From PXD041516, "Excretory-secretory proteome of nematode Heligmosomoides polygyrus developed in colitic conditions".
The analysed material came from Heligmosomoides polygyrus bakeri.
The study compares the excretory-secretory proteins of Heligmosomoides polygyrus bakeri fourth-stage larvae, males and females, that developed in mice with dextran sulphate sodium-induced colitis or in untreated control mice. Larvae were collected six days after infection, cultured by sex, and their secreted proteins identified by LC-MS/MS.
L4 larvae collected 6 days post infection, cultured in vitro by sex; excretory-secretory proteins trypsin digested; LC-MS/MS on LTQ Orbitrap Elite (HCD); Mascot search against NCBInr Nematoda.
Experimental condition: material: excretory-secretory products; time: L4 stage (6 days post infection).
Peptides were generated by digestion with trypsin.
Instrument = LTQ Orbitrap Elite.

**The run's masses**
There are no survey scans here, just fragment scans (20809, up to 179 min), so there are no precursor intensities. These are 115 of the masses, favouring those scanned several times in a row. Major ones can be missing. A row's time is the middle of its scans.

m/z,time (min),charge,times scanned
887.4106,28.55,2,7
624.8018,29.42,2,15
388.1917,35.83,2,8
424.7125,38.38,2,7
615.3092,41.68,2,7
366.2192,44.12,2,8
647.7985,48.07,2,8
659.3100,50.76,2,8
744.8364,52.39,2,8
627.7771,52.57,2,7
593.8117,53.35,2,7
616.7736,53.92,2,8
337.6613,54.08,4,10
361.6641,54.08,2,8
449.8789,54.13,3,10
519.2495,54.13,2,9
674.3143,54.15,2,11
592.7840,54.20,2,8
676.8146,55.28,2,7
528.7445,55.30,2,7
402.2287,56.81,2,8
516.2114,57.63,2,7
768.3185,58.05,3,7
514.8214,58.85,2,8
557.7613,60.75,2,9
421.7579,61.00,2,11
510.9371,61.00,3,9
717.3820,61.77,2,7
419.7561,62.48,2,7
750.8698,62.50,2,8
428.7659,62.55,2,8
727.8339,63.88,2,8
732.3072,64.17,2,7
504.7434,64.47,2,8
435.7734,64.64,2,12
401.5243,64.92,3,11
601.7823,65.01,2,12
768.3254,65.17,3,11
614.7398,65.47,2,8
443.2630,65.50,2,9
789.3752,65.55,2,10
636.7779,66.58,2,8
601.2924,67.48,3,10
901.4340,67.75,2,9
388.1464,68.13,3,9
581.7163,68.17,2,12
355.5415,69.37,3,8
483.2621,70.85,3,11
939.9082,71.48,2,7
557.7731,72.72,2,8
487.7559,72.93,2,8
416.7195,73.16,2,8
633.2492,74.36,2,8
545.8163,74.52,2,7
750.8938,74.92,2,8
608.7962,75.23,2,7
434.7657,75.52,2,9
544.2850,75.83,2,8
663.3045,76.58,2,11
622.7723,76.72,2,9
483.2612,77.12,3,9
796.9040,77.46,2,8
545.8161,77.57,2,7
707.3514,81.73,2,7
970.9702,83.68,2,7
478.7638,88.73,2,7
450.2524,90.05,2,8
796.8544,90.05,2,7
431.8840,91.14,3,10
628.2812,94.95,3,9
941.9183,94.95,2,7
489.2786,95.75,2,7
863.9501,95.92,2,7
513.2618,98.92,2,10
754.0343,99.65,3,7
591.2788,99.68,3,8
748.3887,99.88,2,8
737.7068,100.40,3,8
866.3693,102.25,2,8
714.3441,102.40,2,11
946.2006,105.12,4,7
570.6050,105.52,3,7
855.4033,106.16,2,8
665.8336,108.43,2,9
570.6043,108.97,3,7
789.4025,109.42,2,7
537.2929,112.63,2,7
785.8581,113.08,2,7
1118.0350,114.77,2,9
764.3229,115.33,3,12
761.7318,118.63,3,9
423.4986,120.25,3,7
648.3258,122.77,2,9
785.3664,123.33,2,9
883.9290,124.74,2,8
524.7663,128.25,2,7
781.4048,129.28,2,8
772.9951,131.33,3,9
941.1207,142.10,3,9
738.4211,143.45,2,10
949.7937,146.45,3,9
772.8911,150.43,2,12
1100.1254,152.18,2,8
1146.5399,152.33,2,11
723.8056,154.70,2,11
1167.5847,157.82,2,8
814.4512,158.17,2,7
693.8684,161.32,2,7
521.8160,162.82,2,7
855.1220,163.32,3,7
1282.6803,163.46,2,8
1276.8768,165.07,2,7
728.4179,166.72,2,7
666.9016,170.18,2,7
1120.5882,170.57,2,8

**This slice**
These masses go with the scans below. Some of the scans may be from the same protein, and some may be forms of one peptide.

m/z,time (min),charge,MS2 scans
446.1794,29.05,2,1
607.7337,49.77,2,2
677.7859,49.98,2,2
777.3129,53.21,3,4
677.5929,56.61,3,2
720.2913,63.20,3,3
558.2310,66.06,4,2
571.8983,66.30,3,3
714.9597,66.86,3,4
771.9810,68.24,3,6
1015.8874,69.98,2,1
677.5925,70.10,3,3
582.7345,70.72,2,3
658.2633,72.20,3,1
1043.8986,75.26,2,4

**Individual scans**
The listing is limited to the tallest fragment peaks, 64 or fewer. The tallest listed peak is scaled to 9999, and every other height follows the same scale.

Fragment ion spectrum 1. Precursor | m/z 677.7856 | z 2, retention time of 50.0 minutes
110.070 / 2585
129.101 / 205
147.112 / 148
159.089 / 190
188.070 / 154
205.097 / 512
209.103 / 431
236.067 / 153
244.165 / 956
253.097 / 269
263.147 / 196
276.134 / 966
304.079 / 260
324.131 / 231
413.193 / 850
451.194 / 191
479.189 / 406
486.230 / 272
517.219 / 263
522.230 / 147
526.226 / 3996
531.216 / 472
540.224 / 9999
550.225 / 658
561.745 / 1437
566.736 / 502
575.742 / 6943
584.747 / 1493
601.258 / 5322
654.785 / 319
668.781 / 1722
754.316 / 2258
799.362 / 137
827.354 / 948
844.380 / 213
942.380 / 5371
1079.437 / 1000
Interpretation: AREEDPEDHAW - high
From: a variant or close relative of Secreted protein (HPBE_LOCUS10656, A0A183FRZ5)
Fragment matches: 205.097 [y1], 276.134 [y2], 413.193 [y3], 754.316 [y6], 486.230 [b4], 601.258 [b5], 827.354 [b7], 942.380 [b8], 1079.437 [b9], 540.224 [b9(2+)], 575.742 [b10(2+)], 531.216 [b9-H2O(2+)], 566.736 [b10-H2O(2+)], 799.362 [a7], 668.781 [prec-H2O(2+)], 209.103 [HA internal], 324.131 [DHA internal], 479.189 [PEDH internal], 550.225 [PEDHA internal], 110.070 [imm H]

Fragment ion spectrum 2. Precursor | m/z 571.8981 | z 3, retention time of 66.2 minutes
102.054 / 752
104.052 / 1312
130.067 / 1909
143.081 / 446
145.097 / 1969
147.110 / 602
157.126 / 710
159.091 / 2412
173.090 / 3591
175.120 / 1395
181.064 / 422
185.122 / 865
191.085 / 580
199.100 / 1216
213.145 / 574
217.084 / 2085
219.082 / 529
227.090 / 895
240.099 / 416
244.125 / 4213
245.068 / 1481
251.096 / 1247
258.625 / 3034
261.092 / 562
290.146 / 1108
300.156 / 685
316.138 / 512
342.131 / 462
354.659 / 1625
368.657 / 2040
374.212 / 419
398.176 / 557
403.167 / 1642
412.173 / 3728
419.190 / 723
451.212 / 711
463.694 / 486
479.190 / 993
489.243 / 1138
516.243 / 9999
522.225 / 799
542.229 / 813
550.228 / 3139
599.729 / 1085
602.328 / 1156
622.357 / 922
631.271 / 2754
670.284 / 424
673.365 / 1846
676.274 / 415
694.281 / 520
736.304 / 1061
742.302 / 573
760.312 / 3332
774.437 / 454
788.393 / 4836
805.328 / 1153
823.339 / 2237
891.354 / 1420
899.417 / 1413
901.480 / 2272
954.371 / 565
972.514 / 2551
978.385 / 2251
Interpretation: PEDHAWSMEDPEDR - high
From: Secreted protein (HPBE_LOCUS10656, A0A183FRZ5)
Fragment matches: 175.120 [y1], 290.146 [y2], 419.190 [y3], 516.243 [y4], 258.625 [y4(2+)], 631.271 [y5], 316.138 [y5(2+)], 760.312 [y6], 891.354 [y7], 978.385 [y8], 342.131 [b3], 479.190 [b4], 240.099 [b4(2+)], 550.228 [b5], 736.304 [b6], 368.657 [b6(2+)], 823.339 [b7], 412.173 [b7(2+)], 954.371 [b8], 599.729 [b10(2+)], 742.302 [y6-H2O], 805.328 [b7-H2O], 403.167 [b7-H2O(2+)], 191.085 [SM-CO internal], 219.082 [SM internal], 261.092 [ME internal], 102.054 [imm E], 104.052 [imm M], 159.091 [imm W]

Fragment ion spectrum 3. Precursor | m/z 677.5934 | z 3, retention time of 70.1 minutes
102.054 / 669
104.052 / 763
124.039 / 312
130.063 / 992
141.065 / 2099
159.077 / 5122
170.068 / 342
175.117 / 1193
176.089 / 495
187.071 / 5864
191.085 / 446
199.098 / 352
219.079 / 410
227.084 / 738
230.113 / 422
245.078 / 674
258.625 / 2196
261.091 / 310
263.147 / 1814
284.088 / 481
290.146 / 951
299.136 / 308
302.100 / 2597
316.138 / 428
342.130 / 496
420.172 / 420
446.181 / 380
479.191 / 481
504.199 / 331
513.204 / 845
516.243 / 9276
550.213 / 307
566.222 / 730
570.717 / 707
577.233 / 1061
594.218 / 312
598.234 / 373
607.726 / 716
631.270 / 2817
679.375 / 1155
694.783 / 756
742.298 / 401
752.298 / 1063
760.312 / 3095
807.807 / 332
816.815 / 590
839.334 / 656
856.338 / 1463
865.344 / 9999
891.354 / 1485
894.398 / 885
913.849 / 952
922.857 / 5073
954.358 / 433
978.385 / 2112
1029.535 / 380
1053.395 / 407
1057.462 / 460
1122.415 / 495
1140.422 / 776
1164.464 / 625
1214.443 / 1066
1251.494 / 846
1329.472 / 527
Interpretation: GEDPEDHSWSMEDPEDR - high
From: Secreted protein (HPBE_LOCUS10656, A0A183FRZ5)
Fragment matches: 175.117 [y1], 290.146 [y2], 516.243 [y4], 258.625 [y4(2+)], 631.270 [y5], 316.138 [y5(2+)], 760.312 [y6], 891.354 [y7], 446.181 [y7(2+)], 978.385 [y8], 1164.464 [y9], 1251.494 [y10], 694.783 [y11(2+)], 752.298 [y12(2+)], 816.815 [y13(2+)], 865.344 [y14(2+)], 577.233 [y14(3+)], 922.857 [y15(2+)], 187.071 [b2], 302.100 [b3], 1053.395 [b9], 1140.422 [b10], 570.717 [b10(2+)], 742.298 [y6-H2O], 807.807 [y13-H2O(2+)], 856.338 [y14-H2O(2+)], 913.849 [y15-H2O(2+)], 284.088 [b3-H2O], 1122.415 [b10-H2O], 159.077 [a2], 191.085 [SM-CO internal], 219.079 [SM internal], 245.078 [ED internal], 261.091 [ME internal], 342.130 [EDP internal], 479.191 [PEDH internal], 566.222 [PEDHS internal], 102.054 [imm E], 104.052 [imm M]

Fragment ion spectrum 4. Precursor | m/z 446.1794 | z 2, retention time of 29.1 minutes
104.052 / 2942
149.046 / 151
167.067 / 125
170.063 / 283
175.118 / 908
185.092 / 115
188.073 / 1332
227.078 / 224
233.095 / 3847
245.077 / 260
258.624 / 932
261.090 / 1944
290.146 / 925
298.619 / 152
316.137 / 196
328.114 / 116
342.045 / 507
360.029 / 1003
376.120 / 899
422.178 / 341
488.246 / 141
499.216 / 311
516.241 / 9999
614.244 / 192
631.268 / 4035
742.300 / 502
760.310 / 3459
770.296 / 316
Compared with scan 2, this peptide measures about 822.33 Da lighter. Recurring here: that scan's y1, y2, y4, y4(2+), y5, y5(2+) and y6.
Interpretation: MEDPEDR - high
From: Secreted protein (HPBE_LOCUS10656, A0A183FRZ5)
Fragment matches: 175.118 [y1], 290.146 [y2], 516.241 [y4], 258.624 [y4(2+)], 631.268 [y5], 316.137 [y5(2+)], 760.310 [y6], 261.090 [b2], 376.120 [b3], 499.216 [y4-NH3], 614.244 [y5-NH3], 742.300 [y6-H2O], 233.095 [a2], 245.077 [ED internal], 104.052 [imm M]

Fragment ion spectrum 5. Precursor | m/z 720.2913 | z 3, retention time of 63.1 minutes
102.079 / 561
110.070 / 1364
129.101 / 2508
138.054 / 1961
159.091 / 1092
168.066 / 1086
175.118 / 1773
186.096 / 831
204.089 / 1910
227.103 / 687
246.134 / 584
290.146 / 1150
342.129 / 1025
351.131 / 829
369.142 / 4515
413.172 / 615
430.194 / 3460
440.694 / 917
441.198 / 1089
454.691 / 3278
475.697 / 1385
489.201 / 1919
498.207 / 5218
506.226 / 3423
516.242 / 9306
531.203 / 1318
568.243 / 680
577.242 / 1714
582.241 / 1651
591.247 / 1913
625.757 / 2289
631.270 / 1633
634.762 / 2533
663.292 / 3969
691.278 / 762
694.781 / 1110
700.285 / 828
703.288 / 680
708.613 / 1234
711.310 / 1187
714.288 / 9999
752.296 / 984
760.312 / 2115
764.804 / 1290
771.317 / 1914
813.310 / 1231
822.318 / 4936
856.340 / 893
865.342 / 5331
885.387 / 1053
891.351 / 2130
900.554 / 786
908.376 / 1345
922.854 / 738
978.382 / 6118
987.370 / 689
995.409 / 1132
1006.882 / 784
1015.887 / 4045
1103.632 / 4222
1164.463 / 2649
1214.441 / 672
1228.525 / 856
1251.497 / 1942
Against scan 3, the neutral mass is about 128.09 Da heavier. Recurring here: that scan's y7, y8, y9, y10, y11(2+), y12(2+), y14(2+) and y15(2+). Shifted by that mass, divided by the ion's charge: that scan's b3 to 430.194 (b4 here), b10(2+) to 634.762 (b11(2+) here).
Interpretation: KGEDPEDHSWSMEDPEDR - high
From: Secreted protein (HPBE_LOCUS10656, A0A183FRZ5)
Fragment matches: 175.118 [y1], 290.146 [y2], 516.242 [y4], 631.270 [y5], 760.312 [y6], 891.351 [y7], 978.382 [y8], 1164.463 [y9], 1251.497 [y10], 694.781 [y11(2+)], 752.296 [y12(2+)], 865.342 [y14(2+)], 922.854 [y15(2+)], 987.370 [y16(2+)], 1015.887 [y17(2+)], 430.194 [b4], 771.317 [b7], 908.376 [b8], 454.691 [b8(2+)], 995.409 [b9], 498.207 [b9(2+)], 591.247 [b10(2+)], 634.762 [b11(2+)], 700.285 [b12(2+)], 764.804 [b13(2+)], 822.318 [b14(2+)], 856.340 [y14-H2O(2+)], 1006.882 [y17-H2O(2+)], 413.172 [b4-NH3], 489.201 [b9-H2O(2+)], 582.241 [b10-H2O(2+)], 625.757 [b11-H2O(2+)], 691.278 [b12-H2O(2+)], 813.310 [b14-H2O(2+)], 714.288 [prec-H2O(3+)], 227.103 [PE internal], 342.129 [EDP internal], 110.070 [imm H], 159.091 [imm W]

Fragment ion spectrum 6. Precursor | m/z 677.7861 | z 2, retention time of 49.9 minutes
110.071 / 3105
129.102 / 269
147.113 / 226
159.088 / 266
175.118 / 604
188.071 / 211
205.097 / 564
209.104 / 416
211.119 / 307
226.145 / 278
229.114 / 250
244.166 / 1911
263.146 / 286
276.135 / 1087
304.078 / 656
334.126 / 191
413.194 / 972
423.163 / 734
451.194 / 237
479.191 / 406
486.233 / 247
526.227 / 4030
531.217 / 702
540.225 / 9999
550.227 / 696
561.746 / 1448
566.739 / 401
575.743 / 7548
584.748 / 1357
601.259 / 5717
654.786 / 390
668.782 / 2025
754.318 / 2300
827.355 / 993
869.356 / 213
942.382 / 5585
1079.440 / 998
The same precursor as scan 1 and at about the same time. Recurring here: that scan's b8, b9, b9(2+), b10(2+), y1, y2, y3 and y6.
Interpretation: AREEDPEDHAW - high
From: a variant or close relative of Secreted protein (HPBE_LOCUS10656, A0A183FRZ5)
Fragment matches: 205.097 [y1], 276.135 [y2], 413.194 [y3], 754.318 [y6], 486.233 [b4], 601.259 [b5], 827.355 [b7], 942.382 [b8], 1079.440 [b9], 540.225 [b9(2+)], 575.743 [b10(2+)], 211.119 [b2-NH3], 531.217 [b9-H2O(2+)], 566.739 [b10-H2O(2+)], 668.782 [prec-H2O(2+)], 209.104 [HA internal], 479.191 [PEDH internal], 550.227 [PEDHA internal], 110.071 [imm H]

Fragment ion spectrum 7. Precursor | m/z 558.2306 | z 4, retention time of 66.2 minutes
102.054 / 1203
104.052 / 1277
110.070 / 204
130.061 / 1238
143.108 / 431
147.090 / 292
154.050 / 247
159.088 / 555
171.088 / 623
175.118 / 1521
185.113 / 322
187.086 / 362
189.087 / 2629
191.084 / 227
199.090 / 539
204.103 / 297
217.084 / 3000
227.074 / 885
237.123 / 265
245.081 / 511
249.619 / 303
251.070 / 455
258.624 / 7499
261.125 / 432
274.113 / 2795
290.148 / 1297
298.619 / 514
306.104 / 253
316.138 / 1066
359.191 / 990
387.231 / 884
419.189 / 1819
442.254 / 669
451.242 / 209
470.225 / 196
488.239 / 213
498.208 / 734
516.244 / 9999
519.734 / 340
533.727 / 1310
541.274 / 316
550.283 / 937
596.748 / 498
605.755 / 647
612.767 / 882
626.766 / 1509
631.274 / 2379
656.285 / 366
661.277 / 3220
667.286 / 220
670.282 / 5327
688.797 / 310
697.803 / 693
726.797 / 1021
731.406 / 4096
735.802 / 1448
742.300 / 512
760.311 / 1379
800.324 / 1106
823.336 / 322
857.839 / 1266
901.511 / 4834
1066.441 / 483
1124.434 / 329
Compared with scan 2, the neutral mass is about 516.22 Da heavier. The peaks in common include that scan's y1, y2, y3, y4, y4(2+), y5, y5(2+) and y6. Moved by the same mass, divided by the ion's charge: that scan's b4(2+) to 498.208 (b9(2+) here), b5 to 1066.441 (b10 here), b6(2+) to 626.766 (b11(2+) here), b7(2+) to 670.282 (b12(2+) here), b10(2+) to 857.839 (b15(2+) here).
Interpretation: SKGEDPEDHAWSMEDPEDR - high
From: Secreted protein (HPBE_LOCUS10656, A0A183FRZ5)
Fragment matches: 175.118 [y1], 290.148 [y2], 419.189 [y3], 516.244 [y4], 258.624 [y4(2+)], 631.274 [y5], 316.138 [y5(2+)], 760.311 [y6], 498.208 [b9(2+)], 1066.441 [b10], 533.727 [b10(2+)], 626.766 [b11(2+)], 670.282 [b12(2+)], 735.802 [b13(2+)], 800.324 [b14(2+)], 857.839 [b15(2+)], 249.619 [y4-H2O(2+)], 742.300 [y6-H2O], 661.277 [b12-H2O(2+)], 726.797 [b13-H2O(2+)], 102.054 [imm E], 104.052 [imm M], 110.070 [imm H]

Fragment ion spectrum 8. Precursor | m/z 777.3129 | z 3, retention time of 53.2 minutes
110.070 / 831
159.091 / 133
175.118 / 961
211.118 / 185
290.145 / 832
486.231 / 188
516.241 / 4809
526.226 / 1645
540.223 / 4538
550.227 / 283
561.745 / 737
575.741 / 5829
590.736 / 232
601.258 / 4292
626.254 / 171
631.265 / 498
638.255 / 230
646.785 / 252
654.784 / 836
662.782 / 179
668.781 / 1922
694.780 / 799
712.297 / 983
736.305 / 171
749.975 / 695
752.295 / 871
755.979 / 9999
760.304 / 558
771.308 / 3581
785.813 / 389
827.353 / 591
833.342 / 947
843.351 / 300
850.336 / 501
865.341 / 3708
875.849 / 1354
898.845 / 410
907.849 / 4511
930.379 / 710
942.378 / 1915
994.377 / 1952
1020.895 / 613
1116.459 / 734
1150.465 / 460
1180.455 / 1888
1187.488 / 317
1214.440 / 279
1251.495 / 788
Compared with scan 2, this peptide measures about 616.24 Da heavier. Recurring here: that scan's y1, y2, y4, y5 and y6. Shifted by that mass, divided by the ion's charge: scan 2's b10(2+) to 907.849 (b15(2+) here).
Interpretation: AREEDPEDHAWSM[Oxidation]EDPEDR - high
From: a variant or close relative of Secreted protein (HPBE_LOCUS10656, A0A183FRZ5)
Fragment matches: 175.118 [y1], 290.145 [y2], 516.241 [y4], 631.265 [y5], 760.304 [y6], 994.377 [y8], 1180.455 [y9], 590.736 [y9(2+)], 1251.495 [y10], 626.254 [y10(2+)], 694.780 [y11(2+)], 752.295 [y12(2+)], 865.341 [y14(2+)], 486.231 [b4], 601.258 [b5], 827.353 [b7], 942.378 [b8], 540.223 [b9(2+)], 575.741 [b10(2+)], 668.781 [b11(2+)], 712.297 [b12(2+)], 785.813 [b13(2+)], 850.336 [b14(2+)], 907.849 [b15(2+)], 1020.895 [b17(2+)], 843.351 [y7-CH4SO], 930.379 [y8-CH4SO], 1116.459 [y9-CH4SO], 662.782 [y11-CH4SO(2+)], 833.342 [y14-CH4SO(2+)], 211.118 [b2-NH3], 898.845 [b15-H2O(2+)], 755.979 [prec-CH4SO(3+)], 771.308 [prec-H2O(3+)], 550.227 [PEDHA internal], 736.305 [PEDHAW internal], 110.070 [imm H], 159.091 [imm W]

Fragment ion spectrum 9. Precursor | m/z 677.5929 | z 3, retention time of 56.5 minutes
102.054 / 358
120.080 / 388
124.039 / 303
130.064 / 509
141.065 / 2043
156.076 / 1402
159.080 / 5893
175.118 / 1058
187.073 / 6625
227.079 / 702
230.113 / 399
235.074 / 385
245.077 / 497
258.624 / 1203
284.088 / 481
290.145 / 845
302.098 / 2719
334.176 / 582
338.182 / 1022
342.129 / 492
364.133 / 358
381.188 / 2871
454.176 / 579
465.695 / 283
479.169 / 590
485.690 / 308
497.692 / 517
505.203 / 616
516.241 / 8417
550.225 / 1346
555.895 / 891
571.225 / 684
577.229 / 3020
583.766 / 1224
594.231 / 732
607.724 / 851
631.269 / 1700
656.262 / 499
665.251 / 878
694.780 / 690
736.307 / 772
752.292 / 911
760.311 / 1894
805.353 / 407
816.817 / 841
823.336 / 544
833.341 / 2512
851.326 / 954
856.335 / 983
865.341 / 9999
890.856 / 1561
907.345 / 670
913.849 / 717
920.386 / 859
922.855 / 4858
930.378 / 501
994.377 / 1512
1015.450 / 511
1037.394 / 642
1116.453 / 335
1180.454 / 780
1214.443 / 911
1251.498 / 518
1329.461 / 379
Compared with scan 7, the neutral mass is about 199.14 Da lighter. The peaks in common include scan 7's y1, y2, y4, y4(2+), y5 and y6.
Interpretation: GEDPEDHAWSM[Oxidation]EDPEDR - high
From: Secreted protein (HPBE_LOCUS10656, A0A183FRZ5)
Fragment matches: 175.118 [y1], 290.145 [y2], 516.241 [y4], 258.624 [y4(2+)], 631.269 [y5], 760.311 [y6], 907.345 [y7], 454.176 [y7(2+)], 994.377 [y8], 497.692 [y8(2+)], 1180.454 [y9], 1251.498 [y10], 694.780 [y11(2+)], 752.292 [y12(2+)], 816.817 [y13(2+)], 865.341 [y14(2+)], 577.229 [y14(3+)], 922.855 [y15(2+)], 187.073 [b2], 302.098 [b3], 1037.394 [b9], 930.378 [y8-CH4SO], 465.695 [y8-CH4SO(2+)], 1116.453 [y9-CH4SO], 833.341 [y14-CH4SO(2+)], 856.335 [y14-H2O(2+)], 890.856 [y15-CH4SO(2+)], 913.849 [y15-H2O(2+)], 284.088 [b3-H2O], 656.262 [prec-CH4SO(3+)], 235.074 [SM[Oxidation] internal], 245.077 [ED internal], 342.129 [EDP internal], 550.225 [PEDHA internal], 736.307 [PEDHAW internal], 102.054 [imm E]

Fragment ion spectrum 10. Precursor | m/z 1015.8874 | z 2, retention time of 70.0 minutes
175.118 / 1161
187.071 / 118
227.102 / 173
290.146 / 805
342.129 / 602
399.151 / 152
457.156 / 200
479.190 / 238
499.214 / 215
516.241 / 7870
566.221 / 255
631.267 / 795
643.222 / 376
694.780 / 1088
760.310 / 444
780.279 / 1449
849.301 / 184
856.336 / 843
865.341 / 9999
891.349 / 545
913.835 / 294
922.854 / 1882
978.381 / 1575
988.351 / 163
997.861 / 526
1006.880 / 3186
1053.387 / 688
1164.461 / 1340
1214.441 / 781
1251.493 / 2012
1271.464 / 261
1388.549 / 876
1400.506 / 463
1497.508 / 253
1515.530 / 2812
The same neutral mass as scan 3, at another charge and at about the same time. Shared peaks include that scan's y6, y7, y8, y9, y10, y11(2+), y14(2+) and y15(2+).
Interpretation: GEDPEDHSWSMEDPEDR - high
From: Secreted protein (HPBE_LOCUS10656, A0A183FRZ5)
Fragment matches: 175.118 [y1], 290.146 [y2], 516.241 [y4], 631.267 [y5], 760.310 [y6], 891.349 [y7], 978.381 [y8], 1164.461 [y9], 1251.493 [y10], 1388.549 [y11], 694.780 [y11(2+)], 865.341 [y14(2+)], 922.854 [y15(2+)], 187.071 [b2], 399.151 [b4], 643.222 [b6], 780.279 [b7], 1053.387 [b9], 1271.464 [b11], 1400.506 [b12], 1515.530 [b13], 499.214 [y4-NH3], 856.336 [y14-H2O(2+)], 849.301 [b8-H2O], 1497.508 [b13-H2O], 1006.880 [prec-H2O(2+)], 227.102 [PE internal], 342.129 [EDP internal], 457.156 [DPED internal], 479.190 [PEDH internal], 566.221 [PEDHS internal]

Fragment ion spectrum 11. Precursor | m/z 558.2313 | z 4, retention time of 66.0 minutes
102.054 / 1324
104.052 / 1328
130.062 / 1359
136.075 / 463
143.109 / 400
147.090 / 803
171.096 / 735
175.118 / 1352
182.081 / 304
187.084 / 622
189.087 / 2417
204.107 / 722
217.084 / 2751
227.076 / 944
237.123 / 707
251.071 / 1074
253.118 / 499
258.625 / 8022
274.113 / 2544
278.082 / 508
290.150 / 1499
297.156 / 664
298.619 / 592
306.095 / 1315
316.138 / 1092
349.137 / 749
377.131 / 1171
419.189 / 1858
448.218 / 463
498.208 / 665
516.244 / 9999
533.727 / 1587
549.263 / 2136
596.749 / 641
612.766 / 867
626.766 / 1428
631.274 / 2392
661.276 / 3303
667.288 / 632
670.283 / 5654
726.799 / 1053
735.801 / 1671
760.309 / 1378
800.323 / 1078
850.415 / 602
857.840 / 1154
The same precursor as scan 7 and at about the same time. Shared peaks include that scan's y1, y2, y3, y4, y4(2+), y5, y5(2+) and y6.
Interpretation: SKGEDPEDHAWSMEDPEDR - high
From: Secreted protein (HPBE_LOCUS10656, A0A183FRZ5)
Fragment matches: 175.118 [y1], 290.150 [y2], 419.189 [y3], 516.244 [y4], 258.625 [y4(2+)], 631.274 [y5], 316.138 [y5(2+)], 760.309 [y6], 498.208 [b9(2+)], 533.727 [b10(2+)], 626.766 [b11(2+)], 670.283 [b12(2+)], 735.801 [b13(2+)], 800.323 [b14(2+)], 857.840 [b15(2+)], 661.276 [b12-H2O(2+)], 726.799 [b13-H2O(2+)], 102.054 [imm E], 104.052 [imm M]

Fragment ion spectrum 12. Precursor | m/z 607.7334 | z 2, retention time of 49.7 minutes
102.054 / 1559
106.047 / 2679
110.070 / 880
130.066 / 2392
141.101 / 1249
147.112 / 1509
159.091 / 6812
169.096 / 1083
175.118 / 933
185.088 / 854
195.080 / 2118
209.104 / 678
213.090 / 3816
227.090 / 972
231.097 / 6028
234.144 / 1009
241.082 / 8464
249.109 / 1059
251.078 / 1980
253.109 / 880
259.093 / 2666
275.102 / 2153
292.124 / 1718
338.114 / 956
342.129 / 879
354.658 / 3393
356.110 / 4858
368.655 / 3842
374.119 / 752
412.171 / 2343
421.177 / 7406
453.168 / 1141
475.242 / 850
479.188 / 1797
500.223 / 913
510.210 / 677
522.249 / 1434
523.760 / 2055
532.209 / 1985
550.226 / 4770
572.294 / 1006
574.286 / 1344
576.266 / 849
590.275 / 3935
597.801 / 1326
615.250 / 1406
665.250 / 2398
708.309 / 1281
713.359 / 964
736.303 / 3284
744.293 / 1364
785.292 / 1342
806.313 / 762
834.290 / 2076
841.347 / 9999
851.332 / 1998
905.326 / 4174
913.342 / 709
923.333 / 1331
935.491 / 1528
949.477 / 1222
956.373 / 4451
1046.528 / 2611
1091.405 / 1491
Interpretation: EEDPEDHAWS - high
From: a variant or close relative of Secreted protein (HPBE_LOCUS10656, A0A183FRZ5)
Fragment matches: 500.223 [y4], 615.250 [y5], 744.293 [y6], 841.347 [y7], 421.177 [y7(2+)], 956.373 [y8], 259.093 [b2], 374.119 [b3], 923.333 [b8], 412.171 [y7-H2O(2+)], 241.082 [b2-H2O], 356.110 [b3-H2O], 834.290 [b7-H2O], 905.326 [b8-H2O], 1091.405 [b9-H2O], 102.054 [a1], 231.097 [a2], 209.104 [HA internal], 342.129 [EDP internal], 479.188 [PEDH internal], 510.210 [DHAW internal], 550.226 [PEDHA internal], 736.303 [PEDHAW internal], 110.070 [imm H], 159.091 [imm W]

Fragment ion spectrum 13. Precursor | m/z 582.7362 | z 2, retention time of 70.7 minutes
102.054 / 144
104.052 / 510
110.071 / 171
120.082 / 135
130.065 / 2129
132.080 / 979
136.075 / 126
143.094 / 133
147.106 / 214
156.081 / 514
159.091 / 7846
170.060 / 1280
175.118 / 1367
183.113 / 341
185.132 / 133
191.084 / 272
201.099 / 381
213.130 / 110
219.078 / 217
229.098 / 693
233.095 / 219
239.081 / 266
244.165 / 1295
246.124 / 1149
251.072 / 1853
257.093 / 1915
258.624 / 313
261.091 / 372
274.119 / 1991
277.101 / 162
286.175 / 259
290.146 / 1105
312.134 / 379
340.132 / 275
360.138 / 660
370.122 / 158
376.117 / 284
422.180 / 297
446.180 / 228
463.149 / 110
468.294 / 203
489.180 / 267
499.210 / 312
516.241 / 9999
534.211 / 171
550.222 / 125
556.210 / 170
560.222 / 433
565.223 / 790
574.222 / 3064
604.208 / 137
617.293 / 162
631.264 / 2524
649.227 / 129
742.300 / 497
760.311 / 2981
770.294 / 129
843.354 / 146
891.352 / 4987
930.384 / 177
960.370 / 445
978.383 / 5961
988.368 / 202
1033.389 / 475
Relative to scan 4, this peptide measures about 273.11 Da heavier. Recurring here: that scan's y1, y2, y4, y4(2+), y5 and y6. Moved by the same mass: scan 4's b3 to 649.227 (b5 here).
Interpretation: WSMEDPEDR - high
From: Secreted protein (HPBE_LOCUS10656, A0A183FRZ5)
Fragment matches: 175.118 [y1], 290.146 [y2], 516.241 [y4], 258.624 [y4(2+)], 631.264 [y5], 760.311 [y6], 891.352 [y7], 446.180 [y7(2+)], 978.383 [y8], 274.119 [b2], 649.227 [b5], 499.210 [y4-NH3], 742.300 [y6-H2O], 960.370 [y8-H2O], 246.124 [a2], 574.222 [prec-NH3(2+)], 191.084 [SM-CO internal], 219.078 [SM internal], 233.095 [ME-CO internal], 261.091 [ME internal], 376.117 [MED internal], 463.149 [SMED internal], 102.054 [imm E], 104.052 [imm M], 159.091 [imm W]

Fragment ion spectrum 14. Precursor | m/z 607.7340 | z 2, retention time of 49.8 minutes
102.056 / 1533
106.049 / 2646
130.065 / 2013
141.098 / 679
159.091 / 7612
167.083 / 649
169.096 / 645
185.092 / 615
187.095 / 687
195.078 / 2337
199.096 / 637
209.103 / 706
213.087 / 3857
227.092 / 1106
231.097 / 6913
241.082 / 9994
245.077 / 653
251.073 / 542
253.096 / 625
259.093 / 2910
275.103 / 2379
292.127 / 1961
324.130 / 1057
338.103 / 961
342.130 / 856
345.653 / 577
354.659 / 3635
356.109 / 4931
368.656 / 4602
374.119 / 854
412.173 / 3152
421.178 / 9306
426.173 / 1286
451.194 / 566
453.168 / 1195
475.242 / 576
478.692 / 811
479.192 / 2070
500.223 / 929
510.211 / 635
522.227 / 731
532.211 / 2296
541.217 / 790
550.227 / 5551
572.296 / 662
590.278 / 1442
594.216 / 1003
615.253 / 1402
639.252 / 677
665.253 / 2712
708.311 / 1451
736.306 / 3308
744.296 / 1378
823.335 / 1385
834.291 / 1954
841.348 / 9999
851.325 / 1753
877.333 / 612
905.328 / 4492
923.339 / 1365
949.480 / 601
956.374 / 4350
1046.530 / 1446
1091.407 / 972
The same precursor as scan 12 and at about the same time. Recurring here: scan 12's b3, b8, y4, y5, y6, y7, y7(2+) and y8.
Interpretation: EEDPEDHAWS - high
From: a variant or close relative of Secreted protein (HPBE_LOCUS10656, A0A183FRZ5)
Fragment matches: 106.049 [y1], 292.127 [y2], 500.223 [y4], 615.253 [y5], 744.296 [y6], 841.348 [y7], 421.178 [y7(2+)], 956.374 [y8], 478.692 [y8(2+)], 259.093 [b2], 374.119 [b3], 923.339 [b8], 823.335 [y7-H2O], 412.173 [y7-H2O(2+)], 241.082 [b2-H2O], 356.109 [b3-H2O], 834.291 [b7-H2O], 905.328 [b8-H2O], 1091.407 [b9-H2O], 102.056 [a1], 231.097 [a2], 185.092 [DP-CO internal], 209.103 [HA internal], 213.087 [DP internal], 245.077 [ED internal], 324.130 [DHA internal], 342.130 [EDP internal], 479.192 [PEDH internal], 510.211 [DHAW internal], 550.227 [PEDHA internal], 736.306 [PEDHAW internal], 159.091 [imm W]

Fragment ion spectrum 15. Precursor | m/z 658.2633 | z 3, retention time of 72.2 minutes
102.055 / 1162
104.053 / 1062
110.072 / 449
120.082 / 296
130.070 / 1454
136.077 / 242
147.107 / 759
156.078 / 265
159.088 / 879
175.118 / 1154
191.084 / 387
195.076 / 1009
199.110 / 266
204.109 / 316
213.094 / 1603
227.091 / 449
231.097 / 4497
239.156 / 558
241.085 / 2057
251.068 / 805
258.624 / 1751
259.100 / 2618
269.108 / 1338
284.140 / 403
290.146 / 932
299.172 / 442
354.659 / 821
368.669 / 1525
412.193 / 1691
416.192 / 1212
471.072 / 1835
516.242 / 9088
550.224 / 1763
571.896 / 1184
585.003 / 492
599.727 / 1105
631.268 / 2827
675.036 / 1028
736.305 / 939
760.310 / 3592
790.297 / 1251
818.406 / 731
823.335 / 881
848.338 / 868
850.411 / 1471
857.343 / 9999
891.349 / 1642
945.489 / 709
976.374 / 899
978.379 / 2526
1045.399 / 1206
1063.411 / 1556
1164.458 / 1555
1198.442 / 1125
Interpretation: EEPEDHAWSMEDPEDR via the M+1 peak - high
From: Secreted protein (HPBE_LOCUS10656, A0A183FRZ5)
Fragment matches: 175.118 [y1], 290.146 [y2], 516.242 [y4], 258.624 [y4(2+)], 631.268 [y5], 760.310 [y6], 891.349 [y7], 978.379 [y8], 1164.458 [y9], 857.343 [y14(2+)], 571.896 [y14(3+)], 848.338 [y14-H2O(2+)], 790.297 [b7-H2O], 976.374 [b8-H2O], 1063.411 [b9-H2O], 102.055 [a1], 231.097 [a2], 550.224 [PEDHA internal], 736.305 [PEDHAW internal], 104.053 [imm M], 110.072 [imm H]

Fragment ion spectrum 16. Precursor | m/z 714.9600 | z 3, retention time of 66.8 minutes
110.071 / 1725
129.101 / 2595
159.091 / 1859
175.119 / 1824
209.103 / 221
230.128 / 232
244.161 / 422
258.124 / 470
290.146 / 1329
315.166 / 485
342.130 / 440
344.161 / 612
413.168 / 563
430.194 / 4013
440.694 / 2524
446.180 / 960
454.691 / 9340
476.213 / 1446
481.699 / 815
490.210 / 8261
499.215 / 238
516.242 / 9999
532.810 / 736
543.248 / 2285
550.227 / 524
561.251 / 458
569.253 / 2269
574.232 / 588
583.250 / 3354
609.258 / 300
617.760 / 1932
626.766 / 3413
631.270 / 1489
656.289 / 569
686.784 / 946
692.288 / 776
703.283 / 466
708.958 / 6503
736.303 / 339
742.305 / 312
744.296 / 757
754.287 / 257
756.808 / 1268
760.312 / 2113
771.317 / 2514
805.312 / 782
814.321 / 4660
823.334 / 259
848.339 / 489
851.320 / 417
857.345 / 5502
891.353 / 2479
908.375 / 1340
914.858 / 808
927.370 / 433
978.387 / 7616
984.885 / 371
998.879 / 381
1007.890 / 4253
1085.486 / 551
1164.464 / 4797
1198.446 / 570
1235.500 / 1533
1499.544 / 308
Compared with scan 7, this peptide measures about 87.04 Da lighter. Shared peaks include scan 7's y1, y2, y4, y5 and y6. Shifted by that mass, divided by the ion's charge: scan 7's b9(2+) to 454.691 (b8(2+) here), b10(2+) to 490.210 (b9(2+) here), b11(2+) to 583.250 (b10(2+) here), b12(2+) to 626.766 (b11(2+) here), b13(2+) to 692.288 (b12(2+) here).
Interpretation: KGEDPEDHAWSMEDPEDR - high
From: Secreted protein (HPBE_LOCUS10656, A0A183FRZ5)
Fragment matches: 175.119 [y1], 290.146 [y2], 516.242 [y4], 631.270 [y5], 760.312 [y6], 891.353 [y7], 446.180 [y7(2+)], 978.387 [y8], 1164.464 [y9], 1235.500 [y10], 686.784 [y11(2+)], 744.296 [y12(2+)], 857.345 [y14(2+)], 914.858 [y15(2+)], 1007.890 [y17(2+)], 315.166 [b3], 430.194 [b4], 656.289 [b6], 771.317 [b7], 908.375 [b8], 454.691 [b8(2+)], 490.210 [b9(2+)], 583.250 [b10(2+)], 626.766 [b11(2+)], 692.288 [b12(2+)], 756.808 [b13(2+)], 814.321 [b14(2+)], 927.370 [b16(2+)], 984.885 [b17(2+)], 499.215 [y4-NH3], 742.305 [y6-H2O], 848.339 [y14-H2O(2+)], 998.879 [y17-H2O(2+)], 413.168 [b4-NH3], 754.287 [b7-NH3], 481.699 [b9-NH3(2+)], 617.760 [b11-H2O(2+)], 805.312 [b14-H2O(2+)], 708.958 [prec-H2O(3+)], 209.103 [HA internal], 230.128 [AW-CO internal], 258.124 [AW internal], 342.130 [EDP internal], 550.227 [PEDHA internal], 736.303 [PEDHAW internal], 110.071 [imm H], 159.091 [imm W]

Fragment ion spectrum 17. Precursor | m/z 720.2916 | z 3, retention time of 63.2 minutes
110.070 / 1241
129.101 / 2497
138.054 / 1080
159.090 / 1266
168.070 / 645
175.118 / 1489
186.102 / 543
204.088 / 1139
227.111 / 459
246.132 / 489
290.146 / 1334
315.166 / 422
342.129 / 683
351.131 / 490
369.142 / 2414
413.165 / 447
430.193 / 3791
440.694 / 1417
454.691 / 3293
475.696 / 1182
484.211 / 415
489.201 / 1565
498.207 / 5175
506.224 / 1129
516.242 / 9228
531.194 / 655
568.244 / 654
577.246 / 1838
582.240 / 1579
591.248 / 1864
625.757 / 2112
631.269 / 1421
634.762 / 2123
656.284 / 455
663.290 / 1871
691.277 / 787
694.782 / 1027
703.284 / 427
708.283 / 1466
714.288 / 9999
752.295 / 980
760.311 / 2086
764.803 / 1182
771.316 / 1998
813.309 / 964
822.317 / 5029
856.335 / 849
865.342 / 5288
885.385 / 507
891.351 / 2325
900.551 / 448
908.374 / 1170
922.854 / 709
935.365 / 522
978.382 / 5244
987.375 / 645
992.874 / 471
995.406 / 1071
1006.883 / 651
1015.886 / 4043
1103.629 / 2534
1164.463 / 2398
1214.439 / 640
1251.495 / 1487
Same precursor as scan 5 and at about the same time. Shared peaks include that scan's y9, y10, y11(2+), y12(2+), y14(2+), y15(2+), y16(2+) and y17(2+).
Interpretation: KGEDPEDHSWSMEDPEDR - high
From: Secreted protein (HPBE_LOCUS10656, A0A183FRZ5)
Fragment matches: 175.118 [y1], 290.146 [y2], 516.242 [y4], 631.269 [y5], 760.311 [y6], 891.351 [y7], 978.382 [y8], 1164.463 [y9], 1251.495 [y10], 694.782 [y11(2+)], 752.295 [y12(2+)], 865.342 [y14(2+)], 922.854 [y15(2+)], 987.375 [y16(2+)], 1015.886 [y17(2+)], 315.166 [b3], 430.193 [b4], 656.284 [b6], 771.316 [b7], 908.374 [b8], 454.691 [b8(2+)], 995.406 [b9], 498.207 [b9(2+)], 591.248 [b10(2+)], 634.762 [b11(2+)], 764.803 [b13(2+)], 822.317 [b14(2+)], 935.365 [b16(2+)], 992.874 [b17(2+)], 856.335 [y14-H2O(2+)], 1006.883 [y17-H2O(2+)], 413.165 [b4-NH3], 489.201 [b9-H2O(2+)], 582.240 [b10-H2O(2+)], 625.757 [b11-H2O(2+)], 691.277 [b12-H2O(2+)], 813.309 [b14-H2O(2+)], 714.288 [prec-H2O(3+)], 342.129 [EDP internal], 110.070 [imm H], 159.090 [imm W]

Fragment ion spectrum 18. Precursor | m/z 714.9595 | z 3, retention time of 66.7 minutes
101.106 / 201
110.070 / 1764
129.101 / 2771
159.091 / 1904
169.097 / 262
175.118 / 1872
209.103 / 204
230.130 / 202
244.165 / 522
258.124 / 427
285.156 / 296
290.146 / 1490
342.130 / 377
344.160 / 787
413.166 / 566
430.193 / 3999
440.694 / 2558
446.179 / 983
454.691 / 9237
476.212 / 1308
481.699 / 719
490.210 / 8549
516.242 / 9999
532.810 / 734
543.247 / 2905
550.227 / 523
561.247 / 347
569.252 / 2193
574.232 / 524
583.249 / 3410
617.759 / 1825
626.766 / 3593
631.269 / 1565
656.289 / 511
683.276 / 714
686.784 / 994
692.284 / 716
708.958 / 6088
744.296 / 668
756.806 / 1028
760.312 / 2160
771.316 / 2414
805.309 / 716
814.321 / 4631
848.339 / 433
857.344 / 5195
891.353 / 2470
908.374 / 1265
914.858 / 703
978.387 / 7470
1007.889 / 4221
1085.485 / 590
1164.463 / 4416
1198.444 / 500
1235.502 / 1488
The same precursor as scan 16 and at about the same time. The peaks in common include scan 16's y8, y9, y10, y11(2+), y12(2+), y14(2+), y15(2+) and y17(2+).
Interpretation: KGEDPEDHAWSMEDPEDR - high
From: Secreted protein (HPBE_LOCUS10656, A0A183FRZ5)
Fragment matches: 175.118 [y1], 290.146 [y2], 516.242 [y4], 631.269 [y5], 760.312 [y6], 891.353 [y7], 446.179 [y7(2+)], 978.387 [y8], 1164.463 [y9], 1235.502 [y10], 686.784 [y11(2+)], 744.296 [y12(2+)], 857.344 [y14(2+)], 914.858 [y15(2+)], 1007.889 [y17(2+)], 430.193 [b4], 656.289 [b6], 771.316 [b7], 908.374 [b8], 454.691 [b8(2+)], 490.210 [b9(2+)], 583.249 [b10(2+)], 626.766 [b11(2+)], 692.284 [b12(2+)], 756.806 [b13(2+)], 814.321 [b14(2+)], 848.339 [y14-H2O(2+)], 169.097 [b2-NH3], 413.166 [b4-NH3], 481.699 [b9-NH3(2+)], 617.759 [b11-H2O(2+)], 683.276 [b12-H2O(2+)], 805.309 [b14-H2O(2+)], 101.106 [a1], 708.958 [prec-H2O(3+)], 209.103 [HA internal], 230.130 [AW-CO internal], 258.124 [AW internal], 342.130 [EDP internal], 550.227 [PEDHA internal], 110.070 [imm H], 159.091 [imm W]

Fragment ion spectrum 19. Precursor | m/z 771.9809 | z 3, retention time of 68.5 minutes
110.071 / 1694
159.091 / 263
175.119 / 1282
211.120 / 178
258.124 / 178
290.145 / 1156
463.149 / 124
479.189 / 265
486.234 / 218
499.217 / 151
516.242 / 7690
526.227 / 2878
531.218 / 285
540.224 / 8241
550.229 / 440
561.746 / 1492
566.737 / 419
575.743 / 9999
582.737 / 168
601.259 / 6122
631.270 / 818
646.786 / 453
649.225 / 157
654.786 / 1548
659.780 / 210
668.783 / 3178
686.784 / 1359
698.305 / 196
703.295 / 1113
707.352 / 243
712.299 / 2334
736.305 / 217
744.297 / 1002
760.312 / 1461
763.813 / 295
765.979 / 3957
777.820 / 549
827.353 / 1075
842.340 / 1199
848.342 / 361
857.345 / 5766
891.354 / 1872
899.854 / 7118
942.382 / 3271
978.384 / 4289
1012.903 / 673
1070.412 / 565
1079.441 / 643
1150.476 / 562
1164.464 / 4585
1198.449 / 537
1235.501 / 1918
Compared with scan 8, the neutral mass is about 16.00 Da lighter. Shared peaks include that scan's b10(2+), b11(2+), b12(2+), y1, y2, y4, y5 and y6. Shifted by that mass, divided by the ion's charge: that scan's b13(2+) to 777.820, b14(2+) to 842.340, b15(2+) to 899.854, b17(2+) to 1012.903, y8 to 978.384.
Interpretation: AREEDPEDHAWSMEDPEDR - high
From: a variant or close relative of Secreted protein (HPBE_LOCUS10656, A0A183FRZ5)
Fragment matches: 175.119 [y1], 290.145 [y2], 516.242 [y4], 631.270 [y5], 760.312 [y6], 891.354 [y7], 978.384 [y8], 1164.464 [y9], 582.737 [y9(2+)], 1235.501 [y10], 686.784 [y11(2+)], 744.297 [y12(2+)], 857.345 [y14(2+)], 486.234 [b4], 601.259 [b5], 698.305 [b6], 827.353 [b7], 942.382 [b8], 1079.441 [b9], 540.224 [b9(2+)], 1150.476 [b10], 575.743 [b10(2+)], 668.783 [b11(2+)], 712.299 [b12(2+)], 777.820 [b13(2+)], 842.340 [b14(2+)], 899.854 [b15(2+)], 1012.903 [b17(2+)], 1070.412 [b18(2+)], 499.217 [y4-NH3], 848.342 [y14-H2O(2+)], 211.120 [b2-NH3], 531.218 [b9-H2O(2+)], 566.737 [b10-H2O(2+)], 659.780 [b11-H2O(2+)], 703.295 [b12-H2O(2+)], 765.979 [prec-H2O(3+)], 258.124 [AW internal], 463.149 [SMED internal], 479.189 [PEDH internal], 550.229 [PEDHA internal], 736.305 [PEDHAW internal], 110.071 [imm H], 159.091 [imm W]

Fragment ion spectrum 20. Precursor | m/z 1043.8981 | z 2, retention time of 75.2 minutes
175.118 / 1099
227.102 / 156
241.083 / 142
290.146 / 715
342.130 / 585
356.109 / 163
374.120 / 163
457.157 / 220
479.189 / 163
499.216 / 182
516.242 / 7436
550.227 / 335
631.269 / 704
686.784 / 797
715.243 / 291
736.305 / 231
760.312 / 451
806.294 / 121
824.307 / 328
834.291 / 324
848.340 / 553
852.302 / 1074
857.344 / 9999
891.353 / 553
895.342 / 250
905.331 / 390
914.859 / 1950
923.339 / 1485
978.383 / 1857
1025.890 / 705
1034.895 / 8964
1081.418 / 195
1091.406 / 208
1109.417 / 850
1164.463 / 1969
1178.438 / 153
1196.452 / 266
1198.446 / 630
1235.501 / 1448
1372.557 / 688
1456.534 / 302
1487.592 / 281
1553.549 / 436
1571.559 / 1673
Against scan 19, this peptide measures about 227.14 Da lighter. Recurring here: that scan's y5, y6, y7, y8, y9, y10, y11(2+) and y14(2+). Shifted by that mass: scan 19's b5 to 374.120 (b3 here), b8 to 715.243 (b6 here), b9 to 852.302 (b7 here), b10 to 923.339 (b8 here).
Interpretation: EEDPEDHAWSMEDPEDR - high
From: a variant or close relative of Secreted protein (HPBE_LOCUS10656, A0A183FRZ5)
Fragment matches: 175.118 [y1], 290.146 [y2], 516.242 [y4], 631.269 [y5], 760.312 [y6], 891.353 [y7], 978.383 [y8], 1164.463 [y9], 1235.501 [y10], 1372.557 [y11], 686.784 [y11(2+)], 1487.592 [y12], 857.344 [y14(2+)], 914.859 [y15(2+)], 374.120 [b3], 715.243 [b6], 852.302 [b7], 923.339 [b8], 1109.417 [b9], 1196.452 [b10], 1456.534 [b12], 1571.559 [b13], 499.216 [y4-NH3], 848.340 [y14-H2O(2+)], 241.083 [b2-H2O], 356.109 [b3-H2O], 834.291 [b7-H2O], 905.331 [b8-H2O], 1091.406 [b9-H2O], 1178.438 [b10-H2O], 1553.549 [b13-H2O], 824.307 [a7], 895.342 [a8], 1081.418 [a9], 1034.895 [prec-H2O(2+)], 227.102 [PE internal], 342.130 [EDP internal], 457.157 [DPED internal], 479.189 [PEDH internal], 550.227 [PEDHA internal], 736.305 [PEDHAW internal]

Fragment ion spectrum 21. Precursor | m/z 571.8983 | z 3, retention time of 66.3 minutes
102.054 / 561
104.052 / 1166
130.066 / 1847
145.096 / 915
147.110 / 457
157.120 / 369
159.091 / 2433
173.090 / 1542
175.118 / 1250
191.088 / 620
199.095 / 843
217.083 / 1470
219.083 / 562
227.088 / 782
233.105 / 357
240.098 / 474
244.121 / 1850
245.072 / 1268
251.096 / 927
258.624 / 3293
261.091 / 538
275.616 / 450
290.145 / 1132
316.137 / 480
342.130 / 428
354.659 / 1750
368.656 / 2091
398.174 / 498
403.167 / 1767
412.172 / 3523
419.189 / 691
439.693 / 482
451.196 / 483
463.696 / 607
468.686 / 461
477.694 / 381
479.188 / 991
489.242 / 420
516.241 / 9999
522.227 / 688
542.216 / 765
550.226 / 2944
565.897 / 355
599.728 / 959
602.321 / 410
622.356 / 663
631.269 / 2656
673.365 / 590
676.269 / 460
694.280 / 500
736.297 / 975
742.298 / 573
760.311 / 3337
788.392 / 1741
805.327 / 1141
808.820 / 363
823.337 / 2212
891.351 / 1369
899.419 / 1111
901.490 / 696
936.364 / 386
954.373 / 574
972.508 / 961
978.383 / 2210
The same precursor as scan 2 and at about the same time. Shared peaks include scan 2's y3, y4, y4(2+), y5, y5(2+), y6, y7 and y8.
Interpretation: PEDHAWSMEDPEDR - high
From: Secreted protein (HPBE_LOCUS10656, A0A183FRZ5)
Fragment matches: 175.118 [y1], 290.145 [y2], 419.189 [y3], 516.241 [y4], 258.624 [y4(2+)], 631.269 [y5], 316.137 [y5(2+)], 760.311 [y6], 891.351 [y7], 978.383 [y8], 808.820 [y13(2+)], 342.130 [b3], 479.188 [b4], 240.098 [b4(2+)], 550.226 [b5], 275.616 [b5(2+)], 368.656 [b6(2+)], 823.337 [b7], 412.172 [b7(2+)], 954.373 [b8], 477.694 [b8(2+)], 542.216 [b9(2+)], 599.728 [b10(2+)], 742.298 [y6-H2O], 805.327 [b7-H2O], 403.167 [b7-H2O(2+)], 936.364 [b8-H2O], 468.686 [b8-H2O(2+)], 451.196 [a4], 522.227 [a5], 565.897 [prec-H2O(3+)], 261.091 [ME internal], 102.054 [imm E], 104.052 [imm M], 159.091 [imm W]

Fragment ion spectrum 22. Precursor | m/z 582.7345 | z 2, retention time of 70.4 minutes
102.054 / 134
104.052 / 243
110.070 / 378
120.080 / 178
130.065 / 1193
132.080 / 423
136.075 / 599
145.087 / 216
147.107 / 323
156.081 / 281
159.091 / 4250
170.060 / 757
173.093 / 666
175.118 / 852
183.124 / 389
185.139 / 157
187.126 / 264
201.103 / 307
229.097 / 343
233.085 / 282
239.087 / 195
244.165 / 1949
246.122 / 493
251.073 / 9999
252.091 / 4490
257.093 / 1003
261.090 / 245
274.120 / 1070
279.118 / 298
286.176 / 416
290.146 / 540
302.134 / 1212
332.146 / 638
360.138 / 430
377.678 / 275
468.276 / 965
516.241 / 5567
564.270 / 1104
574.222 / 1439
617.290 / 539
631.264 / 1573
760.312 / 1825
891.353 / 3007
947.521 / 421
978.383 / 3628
Same precursor as scan 13 and at about the same time. The peaks in common include scan 13's b2, y1, y2, y4, y5, y6, y7 and y8.
Interpretation: WSMEDPEDR - high
From: Secreted protein (HPBE_LOCUS10656, A0A183FRZ5)
Fragment matches: 175.118 [y1], 290.146 [y2], 516.241 [y4], 631.264 [y5], 760.312 [y6], 891.353 [y7], 978.383 [y8], 274.120 [b2], 246.122 [a2], 574.222 [prec-NH3(2+)], 261.090 [ME internal], 102.054 [imm E], 104.052 [imm M], 159.091 [imm W]

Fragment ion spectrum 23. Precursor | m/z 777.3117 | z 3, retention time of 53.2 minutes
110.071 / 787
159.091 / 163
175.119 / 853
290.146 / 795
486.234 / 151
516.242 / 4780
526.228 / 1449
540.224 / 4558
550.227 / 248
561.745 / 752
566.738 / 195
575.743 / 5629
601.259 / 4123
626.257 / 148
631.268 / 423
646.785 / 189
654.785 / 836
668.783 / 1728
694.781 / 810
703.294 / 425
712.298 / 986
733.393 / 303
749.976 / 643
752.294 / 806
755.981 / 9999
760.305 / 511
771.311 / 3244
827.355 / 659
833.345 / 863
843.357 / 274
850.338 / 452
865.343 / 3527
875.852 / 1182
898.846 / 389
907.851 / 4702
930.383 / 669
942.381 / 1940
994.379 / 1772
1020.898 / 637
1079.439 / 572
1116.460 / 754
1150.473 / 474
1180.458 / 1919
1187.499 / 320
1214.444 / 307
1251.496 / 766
The same precursor as scan 8 and at about the same time. Recurring here: that scan's y6, y8, y9, y10, y10(2+), y11(2+), y12(2+) and y14(2+).
Interpretation: AREEDPEDHAWSM[Oxidation]EDPEDR - high
From: a variant or close relative of Secreted protein (HPBE_LOCUS10656, A0A183FRZ5)
Fragment matches: 175.119 [y1], 290.146 [y2], 516.242 [y4], 631.268 [y5], 760.305 [y6], 994.379 [y8], 1180.458 [y9], 1251.496 [y10], 626.257 [y10(2+)], 694.781 [y11(2+)], 752.294 [y12(2+)], 865.343 [y14(2+)], 486.234 [b4], 601.259 [b5], 827.355 [b7], 942.381 [b8], 1079.439 [b9], 540.224 [b9(2+)], 1150.473 [b10], 575.743 [b10(2+)], 668.783 [b11(2+)], 712.298 [b12(2+)], 850.338 [b14(2+)], 907.851 [b15(2+)], 1020.898 [b17(2+)], 930.383 [y8-CH4SO], 1116.460 [y9-CH4SO], 1187.499 [y10-CH4SO], 833.345 [y14-CH4SO(2+)], 566.738 [b10-H2O(2+)], 703.294 [b12-H2O(2+)], 898.846 [b15-H2O(2+)], 755.981 [prec-CH4SO(3+)], 771.311 [prec-H2O(3+)], 550.227 [PEDHA internal], 110.071 [imm H], 159.091 [imm W]

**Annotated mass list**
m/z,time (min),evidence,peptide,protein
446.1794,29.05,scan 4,MEDPEDR,Secreted protein (A0A183FRZ5)
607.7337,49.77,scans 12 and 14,EEDPEDHAWS,a variant or close relative of Secreted protein (A0A183FRZ5)
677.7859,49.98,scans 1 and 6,AREEDPEDHAW,a variant or close relative of Secreted protein (A0A183FRZ5)
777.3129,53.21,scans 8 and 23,AREEDPEDHAWSM[Oxidation]EDPEDR,a variant or close relative of Secreted protein (A0A183FRZ5)
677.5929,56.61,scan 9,GEDPEDHAWSM[Oxidation]EDPEDR,Secreted protein (A0A183FRZ5)
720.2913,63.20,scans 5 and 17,KGEDPEDHSWSMEDPEDR,Secreted protein (A0A183FRZ5)
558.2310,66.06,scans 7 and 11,SKGEDPEDHAWSMEDPEDR,Secreted protein (A0A183FRZ5)
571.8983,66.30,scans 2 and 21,PEDHAWSMEDPEDR,Secreted protein (A0A183FRZ5)
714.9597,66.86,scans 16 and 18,KGEDPEDHAWSMEDPEDR,Secreted protein (A0A183FRZ5)
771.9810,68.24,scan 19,AREEDPEDHAWSMEDPEDR,a variant or close relative of Secreted protein (A0A183FRZ5)
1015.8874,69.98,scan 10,GEDPEDHSWSMEDPEDR,Secreted protein (A0A183FRZ5)
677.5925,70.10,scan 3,GEDPEDHSWSMEDPEDR,Secreted protein (A0A183FRZ5)
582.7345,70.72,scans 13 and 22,WSMEDPEDR,Secreted protein (A0A183FRZ5)
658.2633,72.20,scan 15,EEPEDHAWSMEDPEDR via the M+1 peak,Secreted protein (A0A183FRZ5)
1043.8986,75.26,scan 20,EEDPEDHAWSMEDPEDR,a variant or close relative of Secreted protein (A0A183FRZ5)

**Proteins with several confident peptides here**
- Scans 1, 2, 3, 4, 5, 6, 7, 8, 9, 10, 11, 12, 13, 14, 15, 16, 17, 18, 19, 20, 21, 22 and 23: 13 peptides of Secreted protein (HPBE_LOCUS10656, A0A183FRZ5) or of its close relatives.